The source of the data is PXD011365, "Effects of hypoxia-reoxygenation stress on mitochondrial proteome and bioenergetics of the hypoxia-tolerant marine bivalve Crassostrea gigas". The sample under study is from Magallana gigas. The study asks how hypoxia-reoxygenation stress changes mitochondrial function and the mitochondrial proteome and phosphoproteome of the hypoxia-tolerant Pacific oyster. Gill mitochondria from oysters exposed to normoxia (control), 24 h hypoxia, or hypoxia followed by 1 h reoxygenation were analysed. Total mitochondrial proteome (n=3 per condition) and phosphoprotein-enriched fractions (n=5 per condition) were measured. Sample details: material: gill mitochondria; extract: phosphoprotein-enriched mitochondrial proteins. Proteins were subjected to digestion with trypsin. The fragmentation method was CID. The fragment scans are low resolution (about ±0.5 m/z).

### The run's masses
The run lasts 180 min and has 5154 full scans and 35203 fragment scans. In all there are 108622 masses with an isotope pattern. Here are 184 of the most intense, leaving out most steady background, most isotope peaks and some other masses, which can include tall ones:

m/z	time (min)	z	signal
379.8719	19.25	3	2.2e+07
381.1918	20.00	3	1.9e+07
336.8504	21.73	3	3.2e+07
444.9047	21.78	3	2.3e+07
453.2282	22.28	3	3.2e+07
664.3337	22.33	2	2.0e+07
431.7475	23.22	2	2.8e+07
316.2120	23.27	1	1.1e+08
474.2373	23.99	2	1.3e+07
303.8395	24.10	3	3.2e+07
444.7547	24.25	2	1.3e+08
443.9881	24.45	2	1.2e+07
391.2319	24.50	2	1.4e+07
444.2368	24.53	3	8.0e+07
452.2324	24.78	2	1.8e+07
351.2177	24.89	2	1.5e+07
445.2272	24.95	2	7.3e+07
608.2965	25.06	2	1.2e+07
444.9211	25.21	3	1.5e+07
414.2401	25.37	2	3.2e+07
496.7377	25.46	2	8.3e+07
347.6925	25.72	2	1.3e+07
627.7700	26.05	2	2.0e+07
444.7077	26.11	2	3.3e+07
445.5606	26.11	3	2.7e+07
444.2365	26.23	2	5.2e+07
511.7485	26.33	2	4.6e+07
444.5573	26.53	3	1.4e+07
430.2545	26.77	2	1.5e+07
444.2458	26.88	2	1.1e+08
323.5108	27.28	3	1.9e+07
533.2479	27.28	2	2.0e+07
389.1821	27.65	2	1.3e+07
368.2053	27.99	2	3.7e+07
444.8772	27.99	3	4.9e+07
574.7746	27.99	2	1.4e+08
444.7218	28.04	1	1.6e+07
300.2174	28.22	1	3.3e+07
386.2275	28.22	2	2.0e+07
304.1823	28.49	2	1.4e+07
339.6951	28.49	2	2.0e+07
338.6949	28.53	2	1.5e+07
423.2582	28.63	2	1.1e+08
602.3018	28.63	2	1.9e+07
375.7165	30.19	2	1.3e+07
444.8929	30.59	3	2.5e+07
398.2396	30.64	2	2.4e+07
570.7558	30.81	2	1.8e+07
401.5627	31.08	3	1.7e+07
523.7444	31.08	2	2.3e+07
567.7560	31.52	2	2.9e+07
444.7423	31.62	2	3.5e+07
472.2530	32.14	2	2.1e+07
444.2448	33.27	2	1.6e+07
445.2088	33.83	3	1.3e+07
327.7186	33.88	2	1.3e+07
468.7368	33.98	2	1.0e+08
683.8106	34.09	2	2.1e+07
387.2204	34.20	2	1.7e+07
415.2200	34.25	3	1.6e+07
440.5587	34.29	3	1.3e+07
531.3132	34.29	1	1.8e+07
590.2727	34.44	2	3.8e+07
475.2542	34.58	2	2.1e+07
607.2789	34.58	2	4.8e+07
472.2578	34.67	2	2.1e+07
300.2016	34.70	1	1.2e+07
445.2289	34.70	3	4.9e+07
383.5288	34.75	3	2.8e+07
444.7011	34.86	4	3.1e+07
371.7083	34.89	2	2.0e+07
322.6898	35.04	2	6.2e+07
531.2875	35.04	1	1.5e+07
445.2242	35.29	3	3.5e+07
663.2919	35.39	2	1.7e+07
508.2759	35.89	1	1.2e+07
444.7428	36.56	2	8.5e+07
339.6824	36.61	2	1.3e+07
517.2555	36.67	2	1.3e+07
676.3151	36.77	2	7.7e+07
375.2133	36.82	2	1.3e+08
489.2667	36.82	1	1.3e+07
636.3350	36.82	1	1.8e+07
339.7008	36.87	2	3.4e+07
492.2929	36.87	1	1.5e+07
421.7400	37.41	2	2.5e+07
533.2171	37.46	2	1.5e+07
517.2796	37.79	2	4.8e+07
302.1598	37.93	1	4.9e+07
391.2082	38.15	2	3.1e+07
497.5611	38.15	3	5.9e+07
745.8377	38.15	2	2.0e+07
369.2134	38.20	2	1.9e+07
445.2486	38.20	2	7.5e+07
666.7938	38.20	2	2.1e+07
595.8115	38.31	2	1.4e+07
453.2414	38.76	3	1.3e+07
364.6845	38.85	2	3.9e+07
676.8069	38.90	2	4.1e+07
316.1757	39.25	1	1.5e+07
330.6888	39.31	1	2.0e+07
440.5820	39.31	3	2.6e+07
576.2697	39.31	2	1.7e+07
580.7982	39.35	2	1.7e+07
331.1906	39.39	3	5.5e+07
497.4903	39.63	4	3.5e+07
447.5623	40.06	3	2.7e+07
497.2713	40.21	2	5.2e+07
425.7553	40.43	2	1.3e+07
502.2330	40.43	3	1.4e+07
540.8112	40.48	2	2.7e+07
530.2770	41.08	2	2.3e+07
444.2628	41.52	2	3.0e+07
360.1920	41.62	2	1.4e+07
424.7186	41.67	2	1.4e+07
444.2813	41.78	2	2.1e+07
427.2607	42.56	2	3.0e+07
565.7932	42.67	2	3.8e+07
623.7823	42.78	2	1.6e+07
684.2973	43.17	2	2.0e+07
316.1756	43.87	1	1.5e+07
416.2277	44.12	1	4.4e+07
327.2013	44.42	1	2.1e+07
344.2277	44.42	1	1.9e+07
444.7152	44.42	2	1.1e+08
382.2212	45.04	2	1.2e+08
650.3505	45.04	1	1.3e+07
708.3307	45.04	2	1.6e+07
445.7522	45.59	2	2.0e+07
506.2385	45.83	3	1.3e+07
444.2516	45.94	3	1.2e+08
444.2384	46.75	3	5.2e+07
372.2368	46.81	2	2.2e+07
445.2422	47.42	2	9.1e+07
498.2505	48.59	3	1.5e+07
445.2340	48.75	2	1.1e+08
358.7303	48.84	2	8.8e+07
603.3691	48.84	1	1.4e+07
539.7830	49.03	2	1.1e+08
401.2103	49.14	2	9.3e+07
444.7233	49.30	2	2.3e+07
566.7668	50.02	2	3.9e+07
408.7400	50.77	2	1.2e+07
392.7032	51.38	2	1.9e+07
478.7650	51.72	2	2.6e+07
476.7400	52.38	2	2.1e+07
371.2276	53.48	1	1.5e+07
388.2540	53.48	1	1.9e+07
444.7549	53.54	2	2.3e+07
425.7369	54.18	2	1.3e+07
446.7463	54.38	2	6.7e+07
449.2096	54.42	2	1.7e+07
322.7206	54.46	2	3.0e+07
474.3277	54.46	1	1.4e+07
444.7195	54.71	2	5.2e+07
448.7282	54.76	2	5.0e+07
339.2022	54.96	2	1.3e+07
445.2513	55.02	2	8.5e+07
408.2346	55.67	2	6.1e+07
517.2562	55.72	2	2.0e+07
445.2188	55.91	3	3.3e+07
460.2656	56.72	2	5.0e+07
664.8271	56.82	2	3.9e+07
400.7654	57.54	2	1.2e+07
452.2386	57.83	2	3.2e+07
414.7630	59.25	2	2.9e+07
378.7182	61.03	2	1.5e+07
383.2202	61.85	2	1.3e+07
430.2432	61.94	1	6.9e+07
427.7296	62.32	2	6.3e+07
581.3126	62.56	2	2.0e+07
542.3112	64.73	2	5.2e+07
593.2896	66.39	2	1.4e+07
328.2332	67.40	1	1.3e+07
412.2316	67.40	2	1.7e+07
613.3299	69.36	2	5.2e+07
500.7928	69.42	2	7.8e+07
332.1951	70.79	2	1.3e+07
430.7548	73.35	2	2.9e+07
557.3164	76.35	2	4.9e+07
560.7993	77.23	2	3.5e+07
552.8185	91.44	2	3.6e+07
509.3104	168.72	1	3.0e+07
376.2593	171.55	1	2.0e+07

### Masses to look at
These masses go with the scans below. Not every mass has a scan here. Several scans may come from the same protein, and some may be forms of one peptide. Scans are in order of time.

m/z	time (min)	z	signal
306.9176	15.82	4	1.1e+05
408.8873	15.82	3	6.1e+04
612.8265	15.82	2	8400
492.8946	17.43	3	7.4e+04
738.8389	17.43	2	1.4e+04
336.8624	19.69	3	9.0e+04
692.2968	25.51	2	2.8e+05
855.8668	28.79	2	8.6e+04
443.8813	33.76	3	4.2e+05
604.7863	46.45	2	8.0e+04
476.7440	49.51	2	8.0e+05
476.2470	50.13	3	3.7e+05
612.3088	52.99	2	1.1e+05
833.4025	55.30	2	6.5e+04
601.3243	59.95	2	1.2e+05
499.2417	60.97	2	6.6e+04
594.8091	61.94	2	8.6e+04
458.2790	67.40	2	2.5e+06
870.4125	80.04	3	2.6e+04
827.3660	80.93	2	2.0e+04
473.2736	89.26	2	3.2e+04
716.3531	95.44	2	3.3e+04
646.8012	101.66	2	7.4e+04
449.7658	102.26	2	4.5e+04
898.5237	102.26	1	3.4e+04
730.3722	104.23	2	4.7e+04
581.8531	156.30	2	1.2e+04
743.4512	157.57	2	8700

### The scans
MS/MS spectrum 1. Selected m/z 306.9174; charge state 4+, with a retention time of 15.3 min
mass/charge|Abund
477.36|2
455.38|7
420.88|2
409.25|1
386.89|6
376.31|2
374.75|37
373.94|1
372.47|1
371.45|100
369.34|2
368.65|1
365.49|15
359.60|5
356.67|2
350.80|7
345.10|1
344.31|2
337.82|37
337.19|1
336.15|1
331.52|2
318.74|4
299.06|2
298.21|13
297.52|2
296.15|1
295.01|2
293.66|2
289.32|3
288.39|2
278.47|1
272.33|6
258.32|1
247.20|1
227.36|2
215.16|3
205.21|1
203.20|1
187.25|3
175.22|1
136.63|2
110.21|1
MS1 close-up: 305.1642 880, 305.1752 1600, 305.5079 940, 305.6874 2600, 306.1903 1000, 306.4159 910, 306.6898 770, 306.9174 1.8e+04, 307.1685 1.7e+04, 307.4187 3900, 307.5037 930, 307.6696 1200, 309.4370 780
Ranking: {"ITTHYTVHPR": "secure"}
Source protein: Electron transfer flavoprotein-ubiquinone oxidoreductase (A0A8W8LAQ8, Magallana gigas)
Fragment annotation: y2 = 272.33; y6^2 = 386.89; y7^2 = 455.38; y8^3 = 337.82; y9^3 = 371.45; b2 = 215.16; y9-H2O^3 = 365.49; b3-H2O = 298.21; a2 = 187.25

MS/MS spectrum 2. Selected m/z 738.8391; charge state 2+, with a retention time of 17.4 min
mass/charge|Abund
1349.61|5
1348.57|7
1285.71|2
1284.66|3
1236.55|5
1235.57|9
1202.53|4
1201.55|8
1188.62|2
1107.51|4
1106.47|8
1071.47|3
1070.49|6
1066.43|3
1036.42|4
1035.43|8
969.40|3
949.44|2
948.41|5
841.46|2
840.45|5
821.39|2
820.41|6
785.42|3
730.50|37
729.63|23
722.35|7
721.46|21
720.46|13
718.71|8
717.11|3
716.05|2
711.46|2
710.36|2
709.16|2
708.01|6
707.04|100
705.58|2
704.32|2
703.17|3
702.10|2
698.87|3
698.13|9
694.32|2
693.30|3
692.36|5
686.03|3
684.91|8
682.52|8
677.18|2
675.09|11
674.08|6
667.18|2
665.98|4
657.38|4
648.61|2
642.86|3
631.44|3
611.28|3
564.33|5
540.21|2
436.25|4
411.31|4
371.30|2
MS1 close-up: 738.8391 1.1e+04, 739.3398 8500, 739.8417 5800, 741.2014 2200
Ranking: {"KM[Oxidation]MTETQAEYTK": "probable", "KMM[Oxidation]TETQAEYTK": "outside chance"}
Source protein: Tetraspanin (CGI_10010785, K1QBC6, Magallana gigas)
Fragment annotation under the best match: y3 = 411.31; y4 = 540.21; y5 = 611.28; y7 = 840.45; y8 = 969.40; y9 = 1070.49; y11 = 1348.57; y11^2 = 675.09; b9 = 1066.43; b6-H2O = 720.46; y6-H2O or b6-NH3 = 721.46; prec-H2O^2 = 729.63; y7+i = 841.46; y9+i = 1071.47; y11+i = 1349.61

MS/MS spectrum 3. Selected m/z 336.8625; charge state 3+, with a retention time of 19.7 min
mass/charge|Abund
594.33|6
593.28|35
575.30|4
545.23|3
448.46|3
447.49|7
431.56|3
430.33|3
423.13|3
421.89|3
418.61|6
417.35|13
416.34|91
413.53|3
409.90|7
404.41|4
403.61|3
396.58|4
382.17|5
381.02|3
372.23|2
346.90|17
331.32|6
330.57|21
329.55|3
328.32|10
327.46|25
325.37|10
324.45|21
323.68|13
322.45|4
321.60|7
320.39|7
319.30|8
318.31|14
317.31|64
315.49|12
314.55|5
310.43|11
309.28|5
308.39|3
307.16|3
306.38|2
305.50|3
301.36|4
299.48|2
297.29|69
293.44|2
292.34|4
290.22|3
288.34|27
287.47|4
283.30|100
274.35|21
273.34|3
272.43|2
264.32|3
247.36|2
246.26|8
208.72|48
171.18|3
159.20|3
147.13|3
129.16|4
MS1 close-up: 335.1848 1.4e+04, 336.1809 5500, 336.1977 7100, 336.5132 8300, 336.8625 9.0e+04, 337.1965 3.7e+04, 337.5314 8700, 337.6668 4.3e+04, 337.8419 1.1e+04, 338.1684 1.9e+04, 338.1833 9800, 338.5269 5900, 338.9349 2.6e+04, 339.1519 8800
Ranking: {"YKDSVVAVK": "secure"}
Source protein: Protein kinase domain-containing protein (A0A8W8K1H9, Magallana gigas)
Fragment annotation: y1 = 147.13; y2 = 246.26; y3 = 317.31; y4 = 416.34; y4^2 = 208.72; b2 = 292.34; b5 = 593.28; b5^2 = 297.29; b6^2 = 346.90; b2-H2O = 274.35; b5-H2O^2 = 288.34; y4+i = 417.35; b5+i = 594.33

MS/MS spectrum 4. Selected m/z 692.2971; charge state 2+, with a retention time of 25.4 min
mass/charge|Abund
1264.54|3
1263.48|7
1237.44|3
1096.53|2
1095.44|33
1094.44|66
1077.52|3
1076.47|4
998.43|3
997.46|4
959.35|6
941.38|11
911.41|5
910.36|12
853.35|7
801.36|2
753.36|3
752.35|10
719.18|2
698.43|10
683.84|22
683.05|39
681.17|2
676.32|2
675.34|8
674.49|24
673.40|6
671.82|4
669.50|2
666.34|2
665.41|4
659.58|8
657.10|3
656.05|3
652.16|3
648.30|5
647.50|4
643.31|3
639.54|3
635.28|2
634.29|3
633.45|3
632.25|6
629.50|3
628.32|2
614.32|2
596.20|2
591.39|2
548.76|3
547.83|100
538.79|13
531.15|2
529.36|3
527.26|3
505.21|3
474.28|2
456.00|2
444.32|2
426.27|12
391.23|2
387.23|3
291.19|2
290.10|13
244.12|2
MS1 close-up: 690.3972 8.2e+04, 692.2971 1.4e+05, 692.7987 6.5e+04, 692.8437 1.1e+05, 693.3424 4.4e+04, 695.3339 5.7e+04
Ranking: not identified

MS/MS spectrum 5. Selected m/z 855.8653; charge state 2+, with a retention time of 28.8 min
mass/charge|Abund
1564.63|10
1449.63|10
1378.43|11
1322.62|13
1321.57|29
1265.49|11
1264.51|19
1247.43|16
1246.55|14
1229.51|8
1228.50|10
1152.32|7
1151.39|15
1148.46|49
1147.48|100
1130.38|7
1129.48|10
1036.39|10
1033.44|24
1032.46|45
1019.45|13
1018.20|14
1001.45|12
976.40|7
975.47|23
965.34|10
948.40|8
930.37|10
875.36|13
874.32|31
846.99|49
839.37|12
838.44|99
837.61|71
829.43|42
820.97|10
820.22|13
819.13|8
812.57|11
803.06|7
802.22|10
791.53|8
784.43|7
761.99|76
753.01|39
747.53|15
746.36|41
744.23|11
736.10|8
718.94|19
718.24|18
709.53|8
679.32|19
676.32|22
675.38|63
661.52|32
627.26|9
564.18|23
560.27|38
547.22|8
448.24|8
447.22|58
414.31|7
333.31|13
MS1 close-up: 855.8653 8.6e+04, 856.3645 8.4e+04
Ranking: {"STSNC[Propionamide]NGTEADINADK": "probable"}
Source protein: Tetraspanin (CGI_10010785, K1QBC6, Magallana gigas)
Fragment annotation: y3 = 333.31; y4 = 447.22; y5 = 560.27; y6 = 675.38; y7 = 746.36; y8 = 875.36; y10 = 1033.44; y11 = 1147.48; y12 = 1321.57; y12^2 = 661.52; y14^2 = 761.99; y15^2 = 812.57; b5 = 564.18; b9 = 965.34; b10 = 1036.39; b11 = 1151.39; b12 = 1264.51; b13 = 1378.43; b14 = 1449.63; b15 = 1564.63; y11-H2O = 1129.48; y14-H2O^2 = 753.01; b5-NH3 = 547.22; b7-NH3 = 718.24; b9-NH3 = 948.40; b10-NH3 = 1019.45; b12-H2O = 1246.55; b12-NH3 = 1247.43; prec-H2O^2 = 846.99; y4+i = 448.24; y6+i = 676.32; y7+i = 747.53; y11-H2O+i = 1130.38; y11+i = 1148.46; b11+i = 1152.32; b12+i = 1265.49; y12+i = 1322.62

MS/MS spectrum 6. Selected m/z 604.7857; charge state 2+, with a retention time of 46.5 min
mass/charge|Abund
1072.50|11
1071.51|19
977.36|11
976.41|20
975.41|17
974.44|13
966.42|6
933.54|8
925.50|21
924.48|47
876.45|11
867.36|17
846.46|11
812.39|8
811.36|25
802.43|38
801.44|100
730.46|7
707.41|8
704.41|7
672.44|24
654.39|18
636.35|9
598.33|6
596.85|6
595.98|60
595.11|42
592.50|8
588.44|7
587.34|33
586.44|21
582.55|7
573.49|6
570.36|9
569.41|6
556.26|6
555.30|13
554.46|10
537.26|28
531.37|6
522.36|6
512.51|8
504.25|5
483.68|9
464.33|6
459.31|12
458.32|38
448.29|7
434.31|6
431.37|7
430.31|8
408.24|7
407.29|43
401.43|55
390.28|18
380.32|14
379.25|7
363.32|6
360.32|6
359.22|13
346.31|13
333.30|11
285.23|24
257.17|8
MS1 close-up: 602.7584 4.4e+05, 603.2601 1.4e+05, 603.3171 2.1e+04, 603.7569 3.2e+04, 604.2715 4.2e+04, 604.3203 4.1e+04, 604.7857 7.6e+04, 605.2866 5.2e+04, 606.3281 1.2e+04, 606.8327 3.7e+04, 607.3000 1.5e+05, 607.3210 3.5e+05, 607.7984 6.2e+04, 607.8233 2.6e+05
Ranking: {"HFIAEYN[Deamidated]GEK": "probable"}
Source protein: Uncharacterized protein (CGI_10022670, K1R284, Magallana gigas)
Fragment annotation: y3 = 333.30; y4 = 448.29; y7 = 811.36; y8 = 924.48; y9 = 1071.51; b2 = 285.23; b5 = 598.33; b7 = 876.45; b8 = 933.54; b3-H2O = 380.32; a2 = 257.17; a5 = 570.36; prec-H2O^2 = 595.98; y7+i = 812.39; y8+i = 925.50; y9+i = 1072.50

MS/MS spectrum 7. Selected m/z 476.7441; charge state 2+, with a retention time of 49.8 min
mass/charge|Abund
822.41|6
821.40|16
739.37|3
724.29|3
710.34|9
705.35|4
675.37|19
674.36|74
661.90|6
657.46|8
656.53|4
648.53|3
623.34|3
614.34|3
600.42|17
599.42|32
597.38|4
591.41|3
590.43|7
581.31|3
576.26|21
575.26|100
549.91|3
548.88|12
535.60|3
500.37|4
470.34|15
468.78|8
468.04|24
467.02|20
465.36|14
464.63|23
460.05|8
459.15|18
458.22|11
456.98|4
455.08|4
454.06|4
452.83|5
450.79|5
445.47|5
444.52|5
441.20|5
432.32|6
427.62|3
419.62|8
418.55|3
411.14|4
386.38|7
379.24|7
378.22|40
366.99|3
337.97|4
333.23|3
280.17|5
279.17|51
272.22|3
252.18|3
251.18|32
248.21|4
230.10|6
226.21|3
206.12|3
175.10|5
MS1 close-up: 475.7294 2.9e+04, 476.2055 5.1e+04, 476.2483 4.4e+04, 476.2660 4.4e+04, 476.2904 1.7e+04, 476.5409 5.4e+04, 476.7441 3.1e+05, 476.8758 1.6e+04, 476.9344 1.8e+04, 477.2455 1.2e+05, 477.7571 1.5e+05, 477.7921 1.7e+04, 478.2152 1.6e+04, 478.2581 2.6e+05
Ranking: {"MFVPTETK": "secure"}
Source protein: hydroxymethylglutaryl-CoA lyase (CGI_10014727, K1QY22, Magallana gigas)
Fragment annotation: y2 = 248.21; y5 = 575.26; y6 = 674.36; y7 = 821.40; b2 = 279.17; b3 = 378.22; b6 = 705.35; y2-H2O = 230.10; a2 = 251.18; prec-H2O^2 = 468.04; b3+i = 379.24; y6+i = 675.37; y7+i = 822.41

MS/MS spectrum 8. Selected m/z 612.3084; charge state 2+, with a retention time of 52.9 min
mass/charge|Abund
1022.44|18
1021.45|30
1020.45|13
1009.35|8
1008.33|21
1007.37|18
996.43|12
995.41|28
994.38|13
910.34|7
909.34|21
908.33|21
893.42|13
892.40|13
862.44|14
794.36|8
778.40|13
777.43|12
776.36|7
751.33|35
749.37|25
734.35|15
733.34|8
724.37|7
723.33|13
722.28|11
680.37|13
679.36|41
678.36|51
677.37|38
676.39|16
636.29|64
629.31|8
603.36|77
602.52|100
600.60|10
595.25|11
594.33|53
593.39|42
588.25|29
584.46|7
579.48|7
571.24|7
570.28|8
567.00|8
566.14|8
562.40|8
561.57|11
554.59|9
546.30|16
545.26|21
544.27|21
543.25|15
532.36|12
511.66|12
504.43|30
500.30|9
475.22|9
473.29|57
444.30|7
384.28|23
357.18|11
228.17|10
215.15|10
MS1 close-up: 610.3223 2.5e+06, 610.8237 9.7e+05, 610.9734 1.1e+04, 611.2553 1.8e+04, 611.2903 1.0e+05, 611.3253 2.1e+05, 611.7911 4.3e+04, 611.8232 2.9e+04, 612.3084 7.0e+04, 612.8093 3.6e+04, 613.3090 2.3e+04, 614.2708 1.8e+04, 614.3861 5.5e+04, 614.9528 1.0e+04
Ranking: {"NSC[Carbamidomethyl]LLYPQTK": "secure"}
Source protein: Protein HTATIP2 (CGI_10016398, K1PK84, Magallana gigas)
Fragment annotation: y4 = 473.29; y5 = 636.29; y6 = 749.37; y7 = 862.44; b4 = 475.22; b5 = 588.25; b6 = 751.33; b5-H2O = 570.28; b6-H2O = 733.34; b6-NH3 = 734.35; a6 = 723.33

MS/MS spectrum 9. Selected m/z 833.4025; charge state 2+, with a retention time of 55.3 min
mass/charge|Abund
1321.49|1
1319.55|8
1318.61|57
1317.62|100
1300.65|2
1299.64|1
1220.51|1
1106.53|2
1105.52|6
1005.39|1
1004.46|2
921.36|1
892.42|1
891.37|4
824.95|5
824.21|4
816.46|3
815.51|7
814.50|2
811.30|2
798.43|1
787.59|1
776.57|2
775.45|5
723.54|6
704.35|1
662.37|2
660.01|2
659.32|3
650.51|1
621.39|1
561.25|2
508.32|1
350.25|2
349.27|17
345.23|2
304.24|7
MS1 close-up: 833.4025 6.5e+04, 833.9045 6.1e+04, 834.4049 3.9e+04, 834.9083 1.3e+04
Ranking: {"NETETSLSSNSELVR": "probable"}
Source protein: a variant or close relative of Protein kinase domain-containing protein (A0A8W8K1H9, Magallana gigas)
Fragment annotation: b3 = 345.23; b6 = 662.37; b7 = 775.45

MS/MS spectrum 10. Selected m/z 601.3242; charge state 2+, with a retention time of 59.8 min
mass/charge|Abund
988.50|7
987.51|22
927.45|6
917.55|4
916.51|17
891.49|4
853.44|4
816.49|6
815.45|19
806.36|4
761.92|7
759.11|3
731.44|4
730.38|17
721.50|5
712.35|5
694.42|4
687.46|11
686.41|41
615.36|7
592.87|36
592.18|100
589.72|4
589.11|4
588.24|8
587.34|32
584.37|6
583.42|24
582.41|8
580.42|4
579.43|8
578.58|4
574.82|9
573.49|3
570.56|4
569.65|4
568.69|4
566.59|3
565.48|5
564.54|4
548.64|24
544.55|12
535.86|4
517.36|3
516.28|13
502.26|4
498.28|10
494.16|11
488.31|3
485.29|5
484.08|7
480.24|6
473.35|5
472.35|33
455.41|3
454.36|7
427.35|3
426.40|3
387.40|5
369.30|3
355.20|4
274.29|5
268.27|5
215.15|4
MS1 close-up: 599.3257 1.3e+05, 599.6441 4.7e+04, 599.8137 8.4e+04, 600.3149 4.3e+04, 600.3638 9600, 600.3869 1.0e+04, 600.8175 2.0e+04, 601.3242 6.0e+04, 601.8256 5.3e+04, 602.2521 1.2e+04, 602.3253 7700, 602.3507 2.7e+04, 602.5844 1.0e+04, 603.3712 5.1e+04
Ranking: {"ITATEVDPSLR": "secure"}
Source protein: Integrin alpha-6 (CGI_10013155, K1QA47, Magallana gigas)
Fragment annotation: y4 = 472.35; y5 = 587.34; y6 = 686.41; y7 = 815.45; y8 = 916.51; y9 = 987.51; y9^2 = 494.16; b2 = 215.15; b5 = 516.28; b6 = 615.36; b7 = 730.38; y4-H2O = 454.36; b3-H2O = 268.27; b4-H2O = 369.30; b5-H2O = 498.28; b7-H2O = 712.35; a5 = 488.31; prec-H2O^2 = 592.18; y4+i = 473.35; b5+i = 517.36; y5+i = 588.24; y6+i = 687.46; b7+i = 731.44; y7+i = 816.49; y8+i = 917.55; y9+i = 988.50

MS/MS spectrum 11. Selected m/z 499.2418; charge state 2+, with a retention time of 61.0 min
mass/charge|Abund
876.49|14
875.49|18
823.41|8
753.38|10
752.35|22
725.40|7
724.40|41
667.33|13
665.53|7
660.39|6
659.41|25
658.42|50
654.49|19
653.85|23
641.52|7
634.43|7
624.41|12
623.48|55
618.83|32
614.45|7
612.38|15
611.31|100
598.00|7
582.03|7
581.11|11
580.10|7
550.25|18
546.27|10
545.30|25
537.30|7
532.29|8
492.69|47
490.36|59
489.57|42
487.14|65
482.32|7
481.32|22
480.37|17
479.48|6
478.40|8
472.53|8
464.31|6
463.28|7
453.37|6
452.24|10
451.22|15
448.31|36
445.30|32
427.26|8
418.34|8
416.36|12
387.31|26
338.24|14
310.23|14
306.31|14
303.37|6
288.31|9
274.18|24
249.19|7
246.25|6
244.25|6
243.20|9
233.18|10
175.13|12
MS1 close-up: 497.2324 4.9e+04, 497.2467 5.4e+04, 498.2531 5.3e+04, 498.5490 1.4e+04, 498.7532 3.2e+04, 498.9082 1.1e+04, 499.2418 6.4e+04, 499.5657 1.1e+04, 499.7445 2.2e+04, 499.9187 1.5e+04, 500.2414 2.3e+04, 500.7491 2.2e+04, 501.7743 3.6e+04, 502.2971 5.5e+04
Ranking: {"SGELYC[Carbamidomethyl]LR": "secure"}
Source protein: LIM domain-containing protein unc-97 (CGI_10004803, K1PHL0, Magallana gigas)
Fragment annotation: y1 = 175.13; y2 = 288.31; y3 = 448.31; y4 = 611.31; y4^2 = 306.31; y5 = 724.40; y6^2 = 427.26; b3 = 274.18; b4 = 387.31; b5 = 550.25; b7 = 823.41; b5-H2O = 532.29; a3 = 246.25; prec-H2O^2 = 490.36; y4+i = 612.38; y5+i = 725.40

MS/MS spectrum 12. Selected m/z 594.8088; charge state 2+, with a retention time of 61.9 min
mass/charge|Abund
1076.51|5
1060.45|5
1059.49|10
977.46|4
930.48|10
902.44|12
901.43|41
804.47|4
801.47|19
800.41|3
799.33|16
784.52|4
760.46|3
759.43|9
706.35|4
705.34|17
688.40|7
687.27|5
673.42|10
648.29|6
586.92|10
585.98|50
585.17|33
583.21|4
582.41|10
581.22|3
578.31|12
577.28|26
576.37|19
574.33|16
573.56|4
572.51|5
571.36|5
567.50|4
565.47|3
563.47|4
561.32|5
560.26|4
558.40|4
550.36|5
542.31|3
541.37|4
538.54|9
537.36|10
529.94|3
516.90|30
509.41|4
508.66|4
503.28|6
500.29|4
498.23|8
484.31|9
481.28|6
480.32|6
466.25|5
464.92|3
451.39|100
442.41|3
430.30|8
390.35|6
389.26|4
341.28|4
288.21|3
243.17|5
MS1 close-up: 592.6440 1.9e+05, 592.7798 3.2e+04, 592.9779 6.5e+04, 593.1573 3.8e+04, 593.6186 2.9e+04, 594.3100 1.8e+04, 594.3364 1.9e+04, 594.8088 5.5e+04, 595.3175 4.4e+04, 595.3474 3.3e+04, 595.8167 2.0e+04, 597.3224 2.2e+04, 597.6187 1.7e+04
Ranking: {"VGMPVGSMPVSK": "secure"}
Source protein: Protein kinase domain-containing protein (A0A8W8K1H9, Magallana gigas)
Fragment annotation: y4 = 430.30; y5 = 561.32; y6 = 648.29; y7 = 705.34; y8 = 804.47; y9 = 901.43; y9^2 = 451.39; y10^2 = 516.90; b3 = 288.21; b5 = 484.31; b6 = 541.37; b8 = 759.43; y7-NH3 = 688.40; b5-H2O = 466.25; prec-H2O^2 = 585.98; y7+i = 706.35; b8+i = 760.46; y9+i = 902.44

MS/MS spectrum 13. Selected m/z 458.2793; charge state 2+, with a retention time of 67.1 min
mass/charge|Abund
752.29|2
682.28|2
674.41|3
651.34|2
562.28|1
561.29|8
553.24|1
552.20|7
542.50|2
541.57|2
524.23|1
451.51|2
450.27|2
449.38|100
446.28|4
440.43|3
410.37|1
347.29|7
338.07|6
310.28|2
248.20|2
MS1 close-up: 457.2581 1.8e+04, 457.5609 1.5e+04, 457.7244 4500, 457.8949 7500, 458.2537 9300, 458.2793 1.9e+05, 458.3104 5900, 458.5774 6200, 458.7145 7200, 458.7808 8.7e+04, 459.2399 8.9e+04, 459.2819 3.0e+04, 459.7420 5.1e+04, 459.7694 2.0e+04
Ranking: {"QLIDVVTK": "secure"}
Source protein: hydroxymethylglutaryl-CoA lyase (CGI_10014727, K1QY22, Magallana gigas)
Fragment annotation: y2 = 248.20; y3 = 347.29; y4 = 446.28; y5 = 561.29; y6 = 674.41; b5-NH3 = 552.20; b6-NH3 = 651.34; prec-H2O^2 = 449.38; b5-NH3+i = 553.24; y5+i = 562.28

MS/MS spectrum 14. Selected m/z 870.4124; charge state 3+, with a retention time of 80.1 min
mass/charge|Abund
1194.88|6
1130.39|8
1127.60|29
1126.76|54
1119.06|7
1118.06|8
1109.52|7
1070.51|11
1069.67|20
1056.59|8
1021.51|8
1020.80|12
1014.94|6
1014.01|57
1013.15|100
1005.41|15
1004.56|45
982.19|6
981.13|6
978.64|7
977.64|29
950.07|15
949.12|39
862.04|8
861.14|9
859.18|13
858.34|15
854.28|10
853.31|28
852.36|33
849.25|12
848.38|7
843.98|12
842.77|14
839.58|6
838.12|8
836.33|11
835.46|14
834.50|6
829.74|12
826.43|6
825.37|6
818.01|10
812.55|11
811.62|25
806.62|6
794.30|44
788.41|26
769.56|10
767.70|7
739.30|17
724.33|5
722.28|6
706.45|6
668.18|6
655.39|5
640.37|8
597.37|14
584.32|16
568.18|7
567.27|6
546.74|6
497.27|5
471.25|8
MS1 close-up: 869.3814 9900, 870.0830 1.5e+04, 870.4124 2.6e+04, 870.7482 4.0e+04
Ranking: no confident match

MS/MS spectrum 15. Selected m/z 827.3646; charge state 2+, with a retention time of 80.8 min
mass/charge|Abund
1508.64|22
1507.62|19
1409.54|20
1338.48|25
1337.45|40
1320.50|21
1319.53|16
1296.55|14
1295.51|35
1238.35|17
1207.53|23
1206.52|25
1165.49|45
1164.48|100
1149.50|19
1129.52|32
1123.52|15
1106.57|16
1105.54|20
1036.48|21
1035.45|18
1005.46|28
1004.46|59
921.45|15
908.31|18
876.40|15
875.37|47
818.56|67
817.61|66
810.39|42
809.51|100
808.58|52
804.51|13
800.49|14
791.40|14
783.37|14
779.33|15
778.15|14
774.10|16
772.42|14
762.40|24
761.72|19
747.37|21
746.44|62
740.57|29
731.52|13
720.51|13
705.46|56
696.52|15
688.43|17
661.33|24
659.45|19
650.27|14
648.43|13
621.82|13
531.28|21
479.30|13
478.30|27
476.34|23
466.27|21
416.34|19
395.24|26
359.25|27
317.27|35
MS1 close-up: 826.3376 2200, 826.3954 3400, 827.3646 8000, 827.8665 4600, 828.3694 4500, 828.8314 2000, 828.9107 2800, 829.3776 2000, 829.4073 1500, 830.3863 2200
Ranking: {"MLNMC[Carbamidomethyl]EESQDVGIK": "secure"}
Source protein: Synaptosomal-associated protein (A0A8W8HQ77, Magallana gigas)
Fragment annotation: y3 = 317.27; y4 = 416.34; y5 = 531.28; y6 = 659.45; y7 = 746.44; y8 = 875.37; y9 = 1004.46; y10 = 1164.48; y11 = 1295.51; y11^2 = 648.43; y12 = 1409.54; y12^2 = 705.46; y13^2 = 761.72; b3 = 359.25; b5 = 650.27; b6 = 779.33; b7 = 908.31; b9 = 1123.52; b10 = 1238.35; b11 = 1337.45; b13 = 1507.62; b11-H2O = 1319.53; b11-NH3 = 1320.50; prec-H2O^2 = 818.56; y7+i = 747.37; y8+i = 876.40; y9+i = 1005.46; y10+i = 1165.49; y11+i = 1296.55; b11+i = 1338.48

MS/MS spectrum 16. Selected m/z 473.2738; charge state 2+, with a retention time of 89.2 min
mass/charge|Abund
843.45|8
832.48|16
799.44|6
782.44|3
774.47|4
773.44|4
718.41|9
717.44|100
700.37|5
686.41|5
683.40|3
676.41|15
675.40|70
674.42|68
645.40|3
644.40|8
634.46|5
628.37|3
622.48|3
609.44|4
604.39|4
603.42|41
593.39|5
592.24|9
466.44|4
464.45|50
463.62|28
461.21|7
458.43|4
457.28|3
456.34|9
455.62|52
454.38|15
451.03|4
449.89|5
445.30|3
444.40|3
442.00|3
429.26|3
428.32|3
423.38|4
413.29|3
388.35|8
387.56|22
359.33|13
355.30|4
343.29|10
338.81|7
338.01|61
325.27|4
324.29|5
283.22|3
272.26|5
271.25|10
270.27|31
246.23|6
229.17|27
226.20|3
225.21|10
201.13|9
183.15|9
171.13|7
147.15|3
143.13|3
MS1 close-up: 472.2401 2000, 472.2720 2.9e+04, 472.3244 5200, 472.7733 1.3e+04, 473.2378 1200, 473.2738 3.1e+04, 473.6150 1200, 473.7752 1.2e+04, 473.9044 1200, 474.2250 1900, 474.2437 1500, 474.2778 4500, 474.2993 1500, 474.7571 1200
Ranking: {"LDNPFIVK": "secure"}
Source protein: Protein kinase domain-containing protein (A0A8W8K1H9, Magallana gigas)
Fragment annotation: y1 = 147.15; y2 = 246.23; y3 = 359.33; y5 = 603.42; y6 = 717.44; y7 = 832.48; b2 = 229.17; b3 = 343.29; b6 = 700.37; b7 = 799.44; b6-NH3 = 683.40; b7-NH3 = 782.44; a2 = 201.13; prec-H2O^2 = 464.45; y5+i = 604.39; y6+i = 718.41

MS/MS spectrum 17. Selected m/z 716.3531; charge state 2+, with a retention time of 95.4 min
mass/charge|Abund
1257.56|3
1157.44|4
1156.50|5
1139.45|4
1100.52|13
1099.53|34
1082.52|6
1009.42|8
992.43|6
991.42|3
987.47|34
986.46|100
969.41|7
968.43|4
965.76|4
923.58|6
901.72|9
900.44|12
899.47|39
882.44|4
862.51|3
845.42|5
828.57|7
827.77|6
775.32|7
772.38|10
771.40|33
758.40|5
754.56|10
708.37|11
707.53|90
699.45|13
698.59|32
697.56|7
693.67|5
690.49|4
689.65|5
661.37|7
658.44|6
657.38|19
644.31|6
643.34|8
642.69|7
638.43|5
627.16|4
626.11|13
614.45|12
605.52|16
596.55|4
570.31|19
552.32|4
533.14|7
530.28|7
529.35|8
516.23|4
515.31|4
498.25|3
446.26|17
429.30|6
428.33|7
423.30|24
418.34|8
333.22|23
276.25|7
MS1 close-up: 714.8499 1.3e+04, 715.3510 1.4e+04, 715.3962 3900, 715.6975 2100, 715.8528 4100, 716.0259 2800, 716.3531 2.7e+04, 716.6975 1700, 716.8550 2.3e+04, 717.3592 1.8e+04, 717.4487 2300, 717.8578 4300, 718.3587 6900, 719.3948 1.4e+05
Ranking: {"FGQLSQNSFFTR": "secure"}
Source protein: Protein SPATIAL (CGI_10026923, K1R2A0, Magallana gigas)
Fragment annotation: y2 = 276.25; y3 = 423.30; y4 = 570.31; y5 = 657.38; y6 = 771.40; y7 = 899.47; y8 = 986.46; y9 = 1099.53; y10^2 = 614.45; b3 = 333.22; b4 = 446.26; b6 = 661.37; b7 = 775.32; b8 = 862.51; b9 = 1009.42; b10 = 1156.50; b11 = 1257.56; y4-H2O = 552.32; y7-NH3 = 882.44; y8-H2O = 968.43; y8-NH3 = 969.41; y9-NH3 = 1082.52; y10-H2O^2 = 605.52; b4-H2O = 428.33; b5-H2O = 515.31; b5-NH3 = 516.23; b6-H2O = 643.34; b7-NH3 = 758.40; b8-NH3 = 845.42; b9-H2O = 991.42; b9-NH3 = 992.43; b10-NH3 = 1139.45; a4 = 418.34; prec-H2O^2 = 707.53; y5+i = 658.44; y6+i = 772.38; y7+i = 900.44; y8+i = 987.47; y9+i = 1100.52; b10+i = 1157.44

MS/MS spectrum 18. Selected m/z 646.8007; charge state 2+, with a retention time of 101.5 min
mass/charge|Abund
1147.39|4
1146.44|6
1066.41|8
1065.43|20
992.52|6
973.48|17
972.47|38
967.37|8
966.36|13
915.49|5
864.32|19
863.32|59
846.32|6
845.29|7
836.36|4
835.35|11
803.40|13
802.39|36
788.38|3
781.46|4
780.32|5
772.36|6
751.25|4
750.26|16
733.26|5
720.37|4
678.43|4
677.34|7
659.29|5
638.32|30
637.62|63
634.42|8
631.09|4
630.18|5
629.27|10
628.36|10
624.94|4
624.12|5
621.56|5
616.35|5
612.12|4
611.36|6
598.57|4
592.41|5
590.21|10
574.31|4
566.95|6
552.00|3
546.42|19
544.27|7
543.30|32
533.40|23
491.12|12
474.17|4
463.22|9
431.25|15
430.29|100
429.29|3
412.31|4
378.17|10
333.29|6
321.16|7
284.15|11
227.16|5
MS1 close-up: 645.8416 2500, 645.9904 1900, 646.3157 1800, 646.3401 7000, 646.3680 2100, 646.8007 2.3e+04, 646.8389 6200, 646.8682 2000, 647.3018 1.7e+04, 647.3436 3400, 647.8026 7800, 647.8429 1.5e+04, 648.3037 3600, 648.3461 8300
Ranking: {"C[Carbamidomethyl]C[Carbamidomethyl]GLC[Carbamidomethyl]VLPWK": "secure"}
Source protein: Synaptosomal-associated protein (A0A8W8HQ77, Magallana gigas)
Fragment annotation: y2 = 333.29; y3 = 430.29; y4 = 543.30; y6 = 802.39; y7 = 915.49; y8 = 972.47; y9^2 = 566.95; b2 = 321.16; b3 = 378.17; b4 = 491.12; b6 = 750.26; b7 = 863.32; b9 = 1146.44; b7-H2O = 845.29; a4 = 463.22; a7 = 835.35; prec-H2O^2 = 637.62; y3+i = 431.25; y4+i = 544.27; b6+i = 751.25; y6+i = 803.40; b7+i = 864.32; y8+i = 973.48; b9+i = 1147.39

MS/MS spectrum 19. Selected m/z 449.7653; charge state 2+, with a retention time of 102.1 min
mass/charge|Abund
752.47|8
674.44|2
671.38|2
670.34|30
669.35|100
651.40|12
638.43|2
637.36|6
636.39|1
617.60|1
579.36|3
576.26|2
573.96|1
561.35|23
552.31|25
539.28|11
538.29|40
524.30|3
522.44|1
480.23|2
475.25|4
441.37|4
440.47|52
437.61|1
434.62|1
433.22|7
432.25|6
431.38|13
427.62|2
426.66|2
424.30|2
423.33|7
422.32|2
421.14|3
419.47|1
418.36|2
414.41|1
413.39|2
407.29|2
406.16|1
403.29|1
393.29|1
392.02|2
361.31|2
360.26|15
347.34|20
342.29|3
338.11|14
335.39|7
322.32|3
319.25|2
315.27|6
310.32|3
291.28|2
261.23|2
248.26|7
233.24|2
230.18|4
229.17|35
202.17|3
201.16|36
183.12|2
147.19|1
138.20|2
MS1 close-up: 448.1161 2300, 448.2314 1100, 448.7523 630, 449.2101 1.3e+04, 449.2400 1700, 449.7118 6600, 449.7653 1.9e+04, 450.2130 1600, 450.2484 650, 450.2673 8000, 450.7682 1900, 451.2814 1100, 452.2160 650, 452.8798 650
Compared with scan 13, the neutral mass is about 17.03 Da lighter. The peaks in common include scan 13's y2, y3, y5 and y6.
Ranking: {"[Gln->pyro-Glu]-QLIDVVTK": "probable"}
Source protein: hydroxymethylglutaryl-CoA lyase (CGI_10014727, K1QY22, Magallana gigas)
Fragment annotation: y2 = 248.26; y3 = 347.34; y5 = 561.35; y6 = 674.44; b5 = 552.31; b6 = 651.40; b7 = 752.47; a3 = 310.32; a5 = 524.30; b3 or y6^2 = 338.11; prec-H2O^2 = 440.47

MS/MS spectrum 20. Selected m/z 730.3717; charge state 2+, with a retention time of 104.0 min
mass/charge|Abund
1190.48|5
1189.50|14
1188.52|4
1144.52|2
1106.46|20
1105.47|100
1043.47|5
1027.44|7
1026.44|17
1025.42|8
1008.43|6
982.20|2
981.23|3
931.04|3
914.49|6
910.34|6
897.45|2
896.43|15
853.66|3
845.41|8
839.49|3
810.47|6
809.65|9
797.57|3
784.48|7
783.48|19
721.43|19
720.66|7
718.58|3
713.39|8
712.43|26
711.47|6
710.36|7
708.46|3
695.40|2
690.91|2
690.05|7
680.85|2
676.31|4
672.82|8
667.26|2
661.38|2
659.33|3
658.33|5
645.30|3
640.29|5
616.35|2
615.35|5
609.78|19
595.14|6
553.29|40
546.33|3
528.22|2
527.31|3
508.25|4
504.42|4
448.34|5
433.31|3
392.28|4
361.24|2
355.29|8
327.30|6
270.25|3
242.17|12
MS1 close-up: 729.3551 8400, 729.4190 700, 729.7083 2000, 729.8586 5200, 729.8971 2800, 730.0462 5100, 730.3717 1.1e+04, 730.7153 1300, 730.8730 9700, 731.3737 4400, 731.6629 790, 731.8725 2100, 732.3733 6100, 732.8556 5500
Ranking: {"GLALPYNPADC[Carbamidomethyl]LR": "secure"}
Source protein: Uncharacterized protein (A0A8W8IP63, Magallana gigas)
Fragment annotation: y3 = 448.34; y7 = 845.41; y8 = 1008.43; y9 = 1105.47; y9^2 = 553.29; y10^2 = 609.78; y11^2 = 645.30; b3 = 242.17; b4 = 355.29; b6 = 615.35; b9 = 897.45; y2-H2O = 270.25; y4-NH3 = 546.33; b7-NH3 = 712.43; a4 = 327.30; a11 = 1144.52; prec-H2O^2 = 721.43; y9+i = 1106.46

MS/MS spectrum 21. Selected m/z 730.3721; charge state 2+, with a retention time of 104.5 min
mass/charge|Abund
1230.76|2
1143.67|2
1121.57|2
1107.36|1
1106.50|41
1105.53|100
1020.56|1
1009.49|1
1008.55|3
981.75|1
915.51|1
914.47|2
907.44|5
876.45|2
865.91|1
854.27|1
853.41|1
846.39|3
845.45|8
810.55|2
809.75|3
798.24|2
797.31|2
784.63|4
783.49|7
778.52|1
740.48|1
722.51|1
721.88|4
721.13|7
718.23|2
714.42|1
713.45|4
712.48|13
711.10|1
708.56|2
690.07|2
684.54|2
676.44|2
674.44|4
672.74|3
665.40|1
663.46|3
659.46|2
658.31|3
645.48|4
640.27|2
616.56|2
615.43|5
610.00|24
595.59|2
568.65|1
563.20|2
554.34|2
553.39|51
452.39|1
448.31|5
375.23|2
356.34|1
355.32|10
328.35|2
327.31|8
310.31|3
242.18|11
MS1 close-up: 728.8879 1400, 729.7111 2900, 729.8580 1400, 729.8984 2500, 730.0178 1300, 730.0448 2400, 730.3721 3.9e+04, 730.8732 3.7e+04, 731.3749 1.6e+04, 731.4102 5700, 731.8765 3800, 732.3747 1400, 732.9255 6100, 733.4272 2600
The same precursor as scan 20 and at about the same time. The peaks in common include scan 20's b6, y3, y7, y8, y9, y9^2, y10^2 and y11^2.
Ranking: {"GLALPYNPADC[Carbamidomethyl]LR": "secure"}
Source protein: Uncharacterized protein (A0A8W8IP63, Magallana gigas)
Fragment annotation: y3 = 448.31; y7 = 845.45; y8 = 1008.55; y9 = 1105.53; y9^2 = 553.39; y10^2 = 610.00; y11^2 = 645.48; b3 = 242.18; b4 = 355.32; b6 = 615.43; b7-NH3 = 712.48; a4 = 327.31; b4+i = 356.34; b6+i = 616.56; y7+i = 846.39; y8+i = 1009.49; y9+i = 1106.50

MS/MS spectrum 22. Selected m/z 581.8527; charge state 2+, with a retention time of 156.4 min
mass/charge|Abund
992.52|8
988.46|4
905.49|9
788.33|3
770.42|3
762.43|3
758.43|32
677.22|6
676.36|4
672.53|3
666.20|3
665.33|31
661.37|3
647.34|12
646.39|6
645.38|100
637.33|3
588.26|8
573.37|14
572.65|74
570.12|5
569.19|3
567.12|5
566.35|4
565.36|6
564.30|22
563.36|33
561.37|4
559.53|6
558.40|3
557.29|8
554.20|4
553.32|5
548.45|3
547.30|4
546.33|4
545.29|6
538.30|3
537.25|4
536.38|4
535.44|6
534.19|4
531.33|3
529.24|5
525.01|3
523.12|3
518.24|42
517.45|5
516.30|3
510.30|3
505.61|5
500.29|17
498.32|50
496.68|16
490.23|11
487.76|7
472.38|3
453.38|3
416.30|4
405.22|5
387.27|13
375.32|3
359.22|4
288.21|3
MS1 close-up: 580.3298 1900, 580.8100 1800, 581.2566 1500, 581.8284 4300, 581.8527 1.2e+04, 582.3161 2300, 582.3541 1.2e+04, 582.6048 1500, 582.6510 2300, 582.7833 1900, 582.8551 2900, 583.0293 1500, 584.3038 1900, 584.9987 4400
Ranking: {"GLSFLFPLLR": "secure"}
Source protein: Eukaryotic translation initiation factor 4 gamma 2 (A0A8W8N1R8, Magallana gigas)
Fragment annotation: y2 = 288.21; y4 = 498.32; y5 = 645.38; y6 = 758.43; y7 = 905.49; y8 = 992.52; y8^2 = 496.68; y9^2 = 553.32; b4 = 405.22; b5 = 518.24; b6 = 665.33; b7 = 762.43; b9 = 988.46; b4-H2O = 387.27; b5-H2O = 500.29; b6-H2O = 647.34; a5 = 490.23; a6 = 637.33; prec-H2O^2 = 572.65; y5+i = 646.39; b6+i = 666.20

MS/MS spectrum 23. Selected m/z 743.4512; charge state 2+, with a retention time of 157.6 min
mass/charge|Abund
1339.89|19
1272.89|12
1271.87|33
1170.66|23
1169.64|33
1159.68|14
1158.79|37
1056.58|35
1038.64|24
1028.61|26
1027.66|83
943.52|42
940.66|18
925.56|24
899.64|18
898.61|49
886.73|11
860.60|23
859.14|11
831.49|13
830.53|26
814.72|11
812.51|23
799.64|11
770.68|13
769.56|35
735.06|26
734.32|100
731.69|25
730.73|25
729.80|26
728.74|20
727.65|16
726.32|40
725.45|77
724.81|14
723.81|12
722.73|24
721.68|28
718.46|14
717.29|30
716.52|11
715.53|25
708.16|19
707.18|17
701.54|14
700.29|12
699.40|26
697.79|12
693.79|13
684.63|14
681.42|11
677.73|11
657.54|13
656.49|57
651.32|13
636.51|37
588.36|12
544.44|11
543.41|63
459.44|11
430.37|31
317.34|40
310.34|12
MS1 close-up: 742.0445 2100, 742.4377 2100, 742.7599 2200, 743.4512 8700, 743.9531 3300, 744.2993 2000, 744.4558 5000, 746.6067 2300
Ranking: {"LTLMEEILLLGLK": "secure"}
Source protein: Golgi phosphoprotein 3 (CGI_10003477, K1QHN9, Magallana gigas)
Fragment annotation: y3 = 317.34; y4 = 430.37; y5 = 543.41; y6 = 656.49; y7 = 769.56; y8 = 898.61; y9 = 1027.66; y10 = 1158.79; y11 = 1271.87; y11^2 = 636.51; b5 = 588.36; b6 = 717.29; b7 = 830.53; b8 = 943.52; b9 = 1056.58; b10 = 1169.64; b12 = 1339.89; b6-H2O = 699.40; b7-H2O = 812.51; b8-H2O = 925.56; b9-H2O = 1038.64; prec-H2O^2 = 734.32; y5+i = 544.44; y6+i = 657.54; b6-H2O+i = 700.29; b6+i = 718.46; y7+i = 770.68; b7+i = 831.49; y8+i = 899.64; y9+i = 1028.61; y10+i = 1159.68; b10+i = 1170.66; y11+i = 1272.89

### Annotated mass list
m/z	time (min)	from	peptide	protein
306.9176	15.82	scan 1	ITTHYTVHPR	Electron transfer flavoprotein-ubiquinone oxidoreductase (A0A8W8LAQ8)
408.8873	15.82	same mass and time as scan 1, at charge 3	ITTHYTVHPR	Electron transfer flavoprotein-ubiquinone oxidoreductase (A0A8W8LAQ8)
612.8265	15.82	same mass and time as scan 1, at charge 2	ITTHYTVHPR	Electron transfer flavoprotein-ubiquinone oxidoreductase (A0A8W8LAQ8)
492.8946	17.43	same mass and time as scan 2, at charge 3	KM[Oxidation]MTETQAEYTK (site uncertain)	Tetraspanin (K1QBC6)
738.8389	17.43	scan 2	KM[Oxidation]MTETQAEYTK (site uncertain)	Tetraspanin (K1QBC6)
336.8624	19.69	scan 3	YKDSVVAVK	Protein kinase domain-containing protein (A0A8W8K1H9)
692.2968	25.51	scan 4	unlabelled	-
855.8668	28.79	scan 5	STSNC[Propionamide]NGTEADINADK	Tetraspanin (K1QBC6)
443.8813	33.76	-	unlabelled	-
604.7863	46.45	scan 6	HFIAEYN[Deamidated]GEK	Uncharacterized protein (K1R284)
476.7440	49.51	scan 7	MFVPTETK	hydroxymethylglutaryl-CoA lyase (K1QY22)
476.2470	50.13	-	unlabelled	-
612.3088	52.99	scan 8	NSC[Carbamidomethyl]LLYPQTK	Protein HTATIP2 (K1PK84)
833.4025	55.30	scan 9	NETETSLSSNSELVR	a variant or close relative of Protein kinase domain-containing protein (A0A8W8K1H9)
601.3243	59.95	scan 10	ITATEVDPSLR	Integrin alpha-6 (K1QA47)
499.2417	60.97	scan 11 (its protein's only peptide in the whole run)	SGELYC[Carbamidomethyl]LR	LIM domain-containing protein unc-97 (K1PHL0) (rests on one peptide)
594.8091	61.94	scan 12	VGMPVGSMPVSK	Protein kinase domain-containing protein (A0A8W8K1H9)
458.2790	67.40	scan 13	QLIDVVTK	hydroxymethylglutaryl-CoA lyase (K1QY22)
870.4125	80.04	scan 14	unlabelled	-
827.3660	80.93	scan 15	MLNMC[Carbamidomethyl]EESQDVGIK	Synaptosomal-associated protein (A0A8W8HQ77)
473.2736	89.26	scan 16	LDNPFIVK	Protein kinase domain-containing protein (A0A8W8K1H9)
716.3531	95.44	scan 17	FGQLSQNSFFTR	Protein SPATIAL (K1R2A0)
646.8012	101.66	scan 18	C[Carbamidomethyl]C[Carbamidomethyl]GLC[Carbamidomethyl]VLPWK	Synaptosomal-associated protein (A0A8W8HQ77)
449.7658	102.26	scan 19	[Gln->pyro-Glu]-QLIDVVTK	hydroxymethylglutaryl-CoA lyase (K1QY22)
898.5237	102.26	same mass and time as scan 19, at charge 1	[Gln->pyro-Glu]-QLIDVVTK	hydroxymethylglutaryl-CoA lyase (K1QY22)
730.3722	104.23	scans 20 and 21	GLALPYNPADC[Carbamidomethyl]LR	Uncharacterized protein (A0A8W8IP63)
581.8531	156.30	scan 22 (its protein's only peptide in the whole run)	GLSFLFPLLR	Eukaryotic translation initiation factor 4 gamma 2 (A0A8W8N1R8) (rests on one peptide)
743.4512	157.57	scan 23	LTLMEEILLLGLK	Golgi phosphoprotein 3 (K1QHN9)

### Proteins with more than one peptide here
- Scans 2 and 5: 2 peptides of Tetraspanin (CGI_10010785, K1QBC6, Magallana gigas). These scans cover residues 116-127 and 173-188 of its 241 residues.
- Scans 3, 9, 12 and 16: 4 peptides of Protein kinase domain-containing protein (A0A8W8K1H9, Magallana gigas) or of its close relatives.
- Scans 7, 13 and 19: 2 peptides of hydroxymethylglutaryl-CoA lyase (CGI_10014727, K1QY22, Magallana gigas). These scans cover residues 24-31 and 191-198 of its 301 residues.
- Scans 15 and 18: 2 peptides of Synaptosomal-associated protein (A0A8W8HQ77, Magallana gigas). These scans cover residues 42-55 and 94-103 of its 218 residues.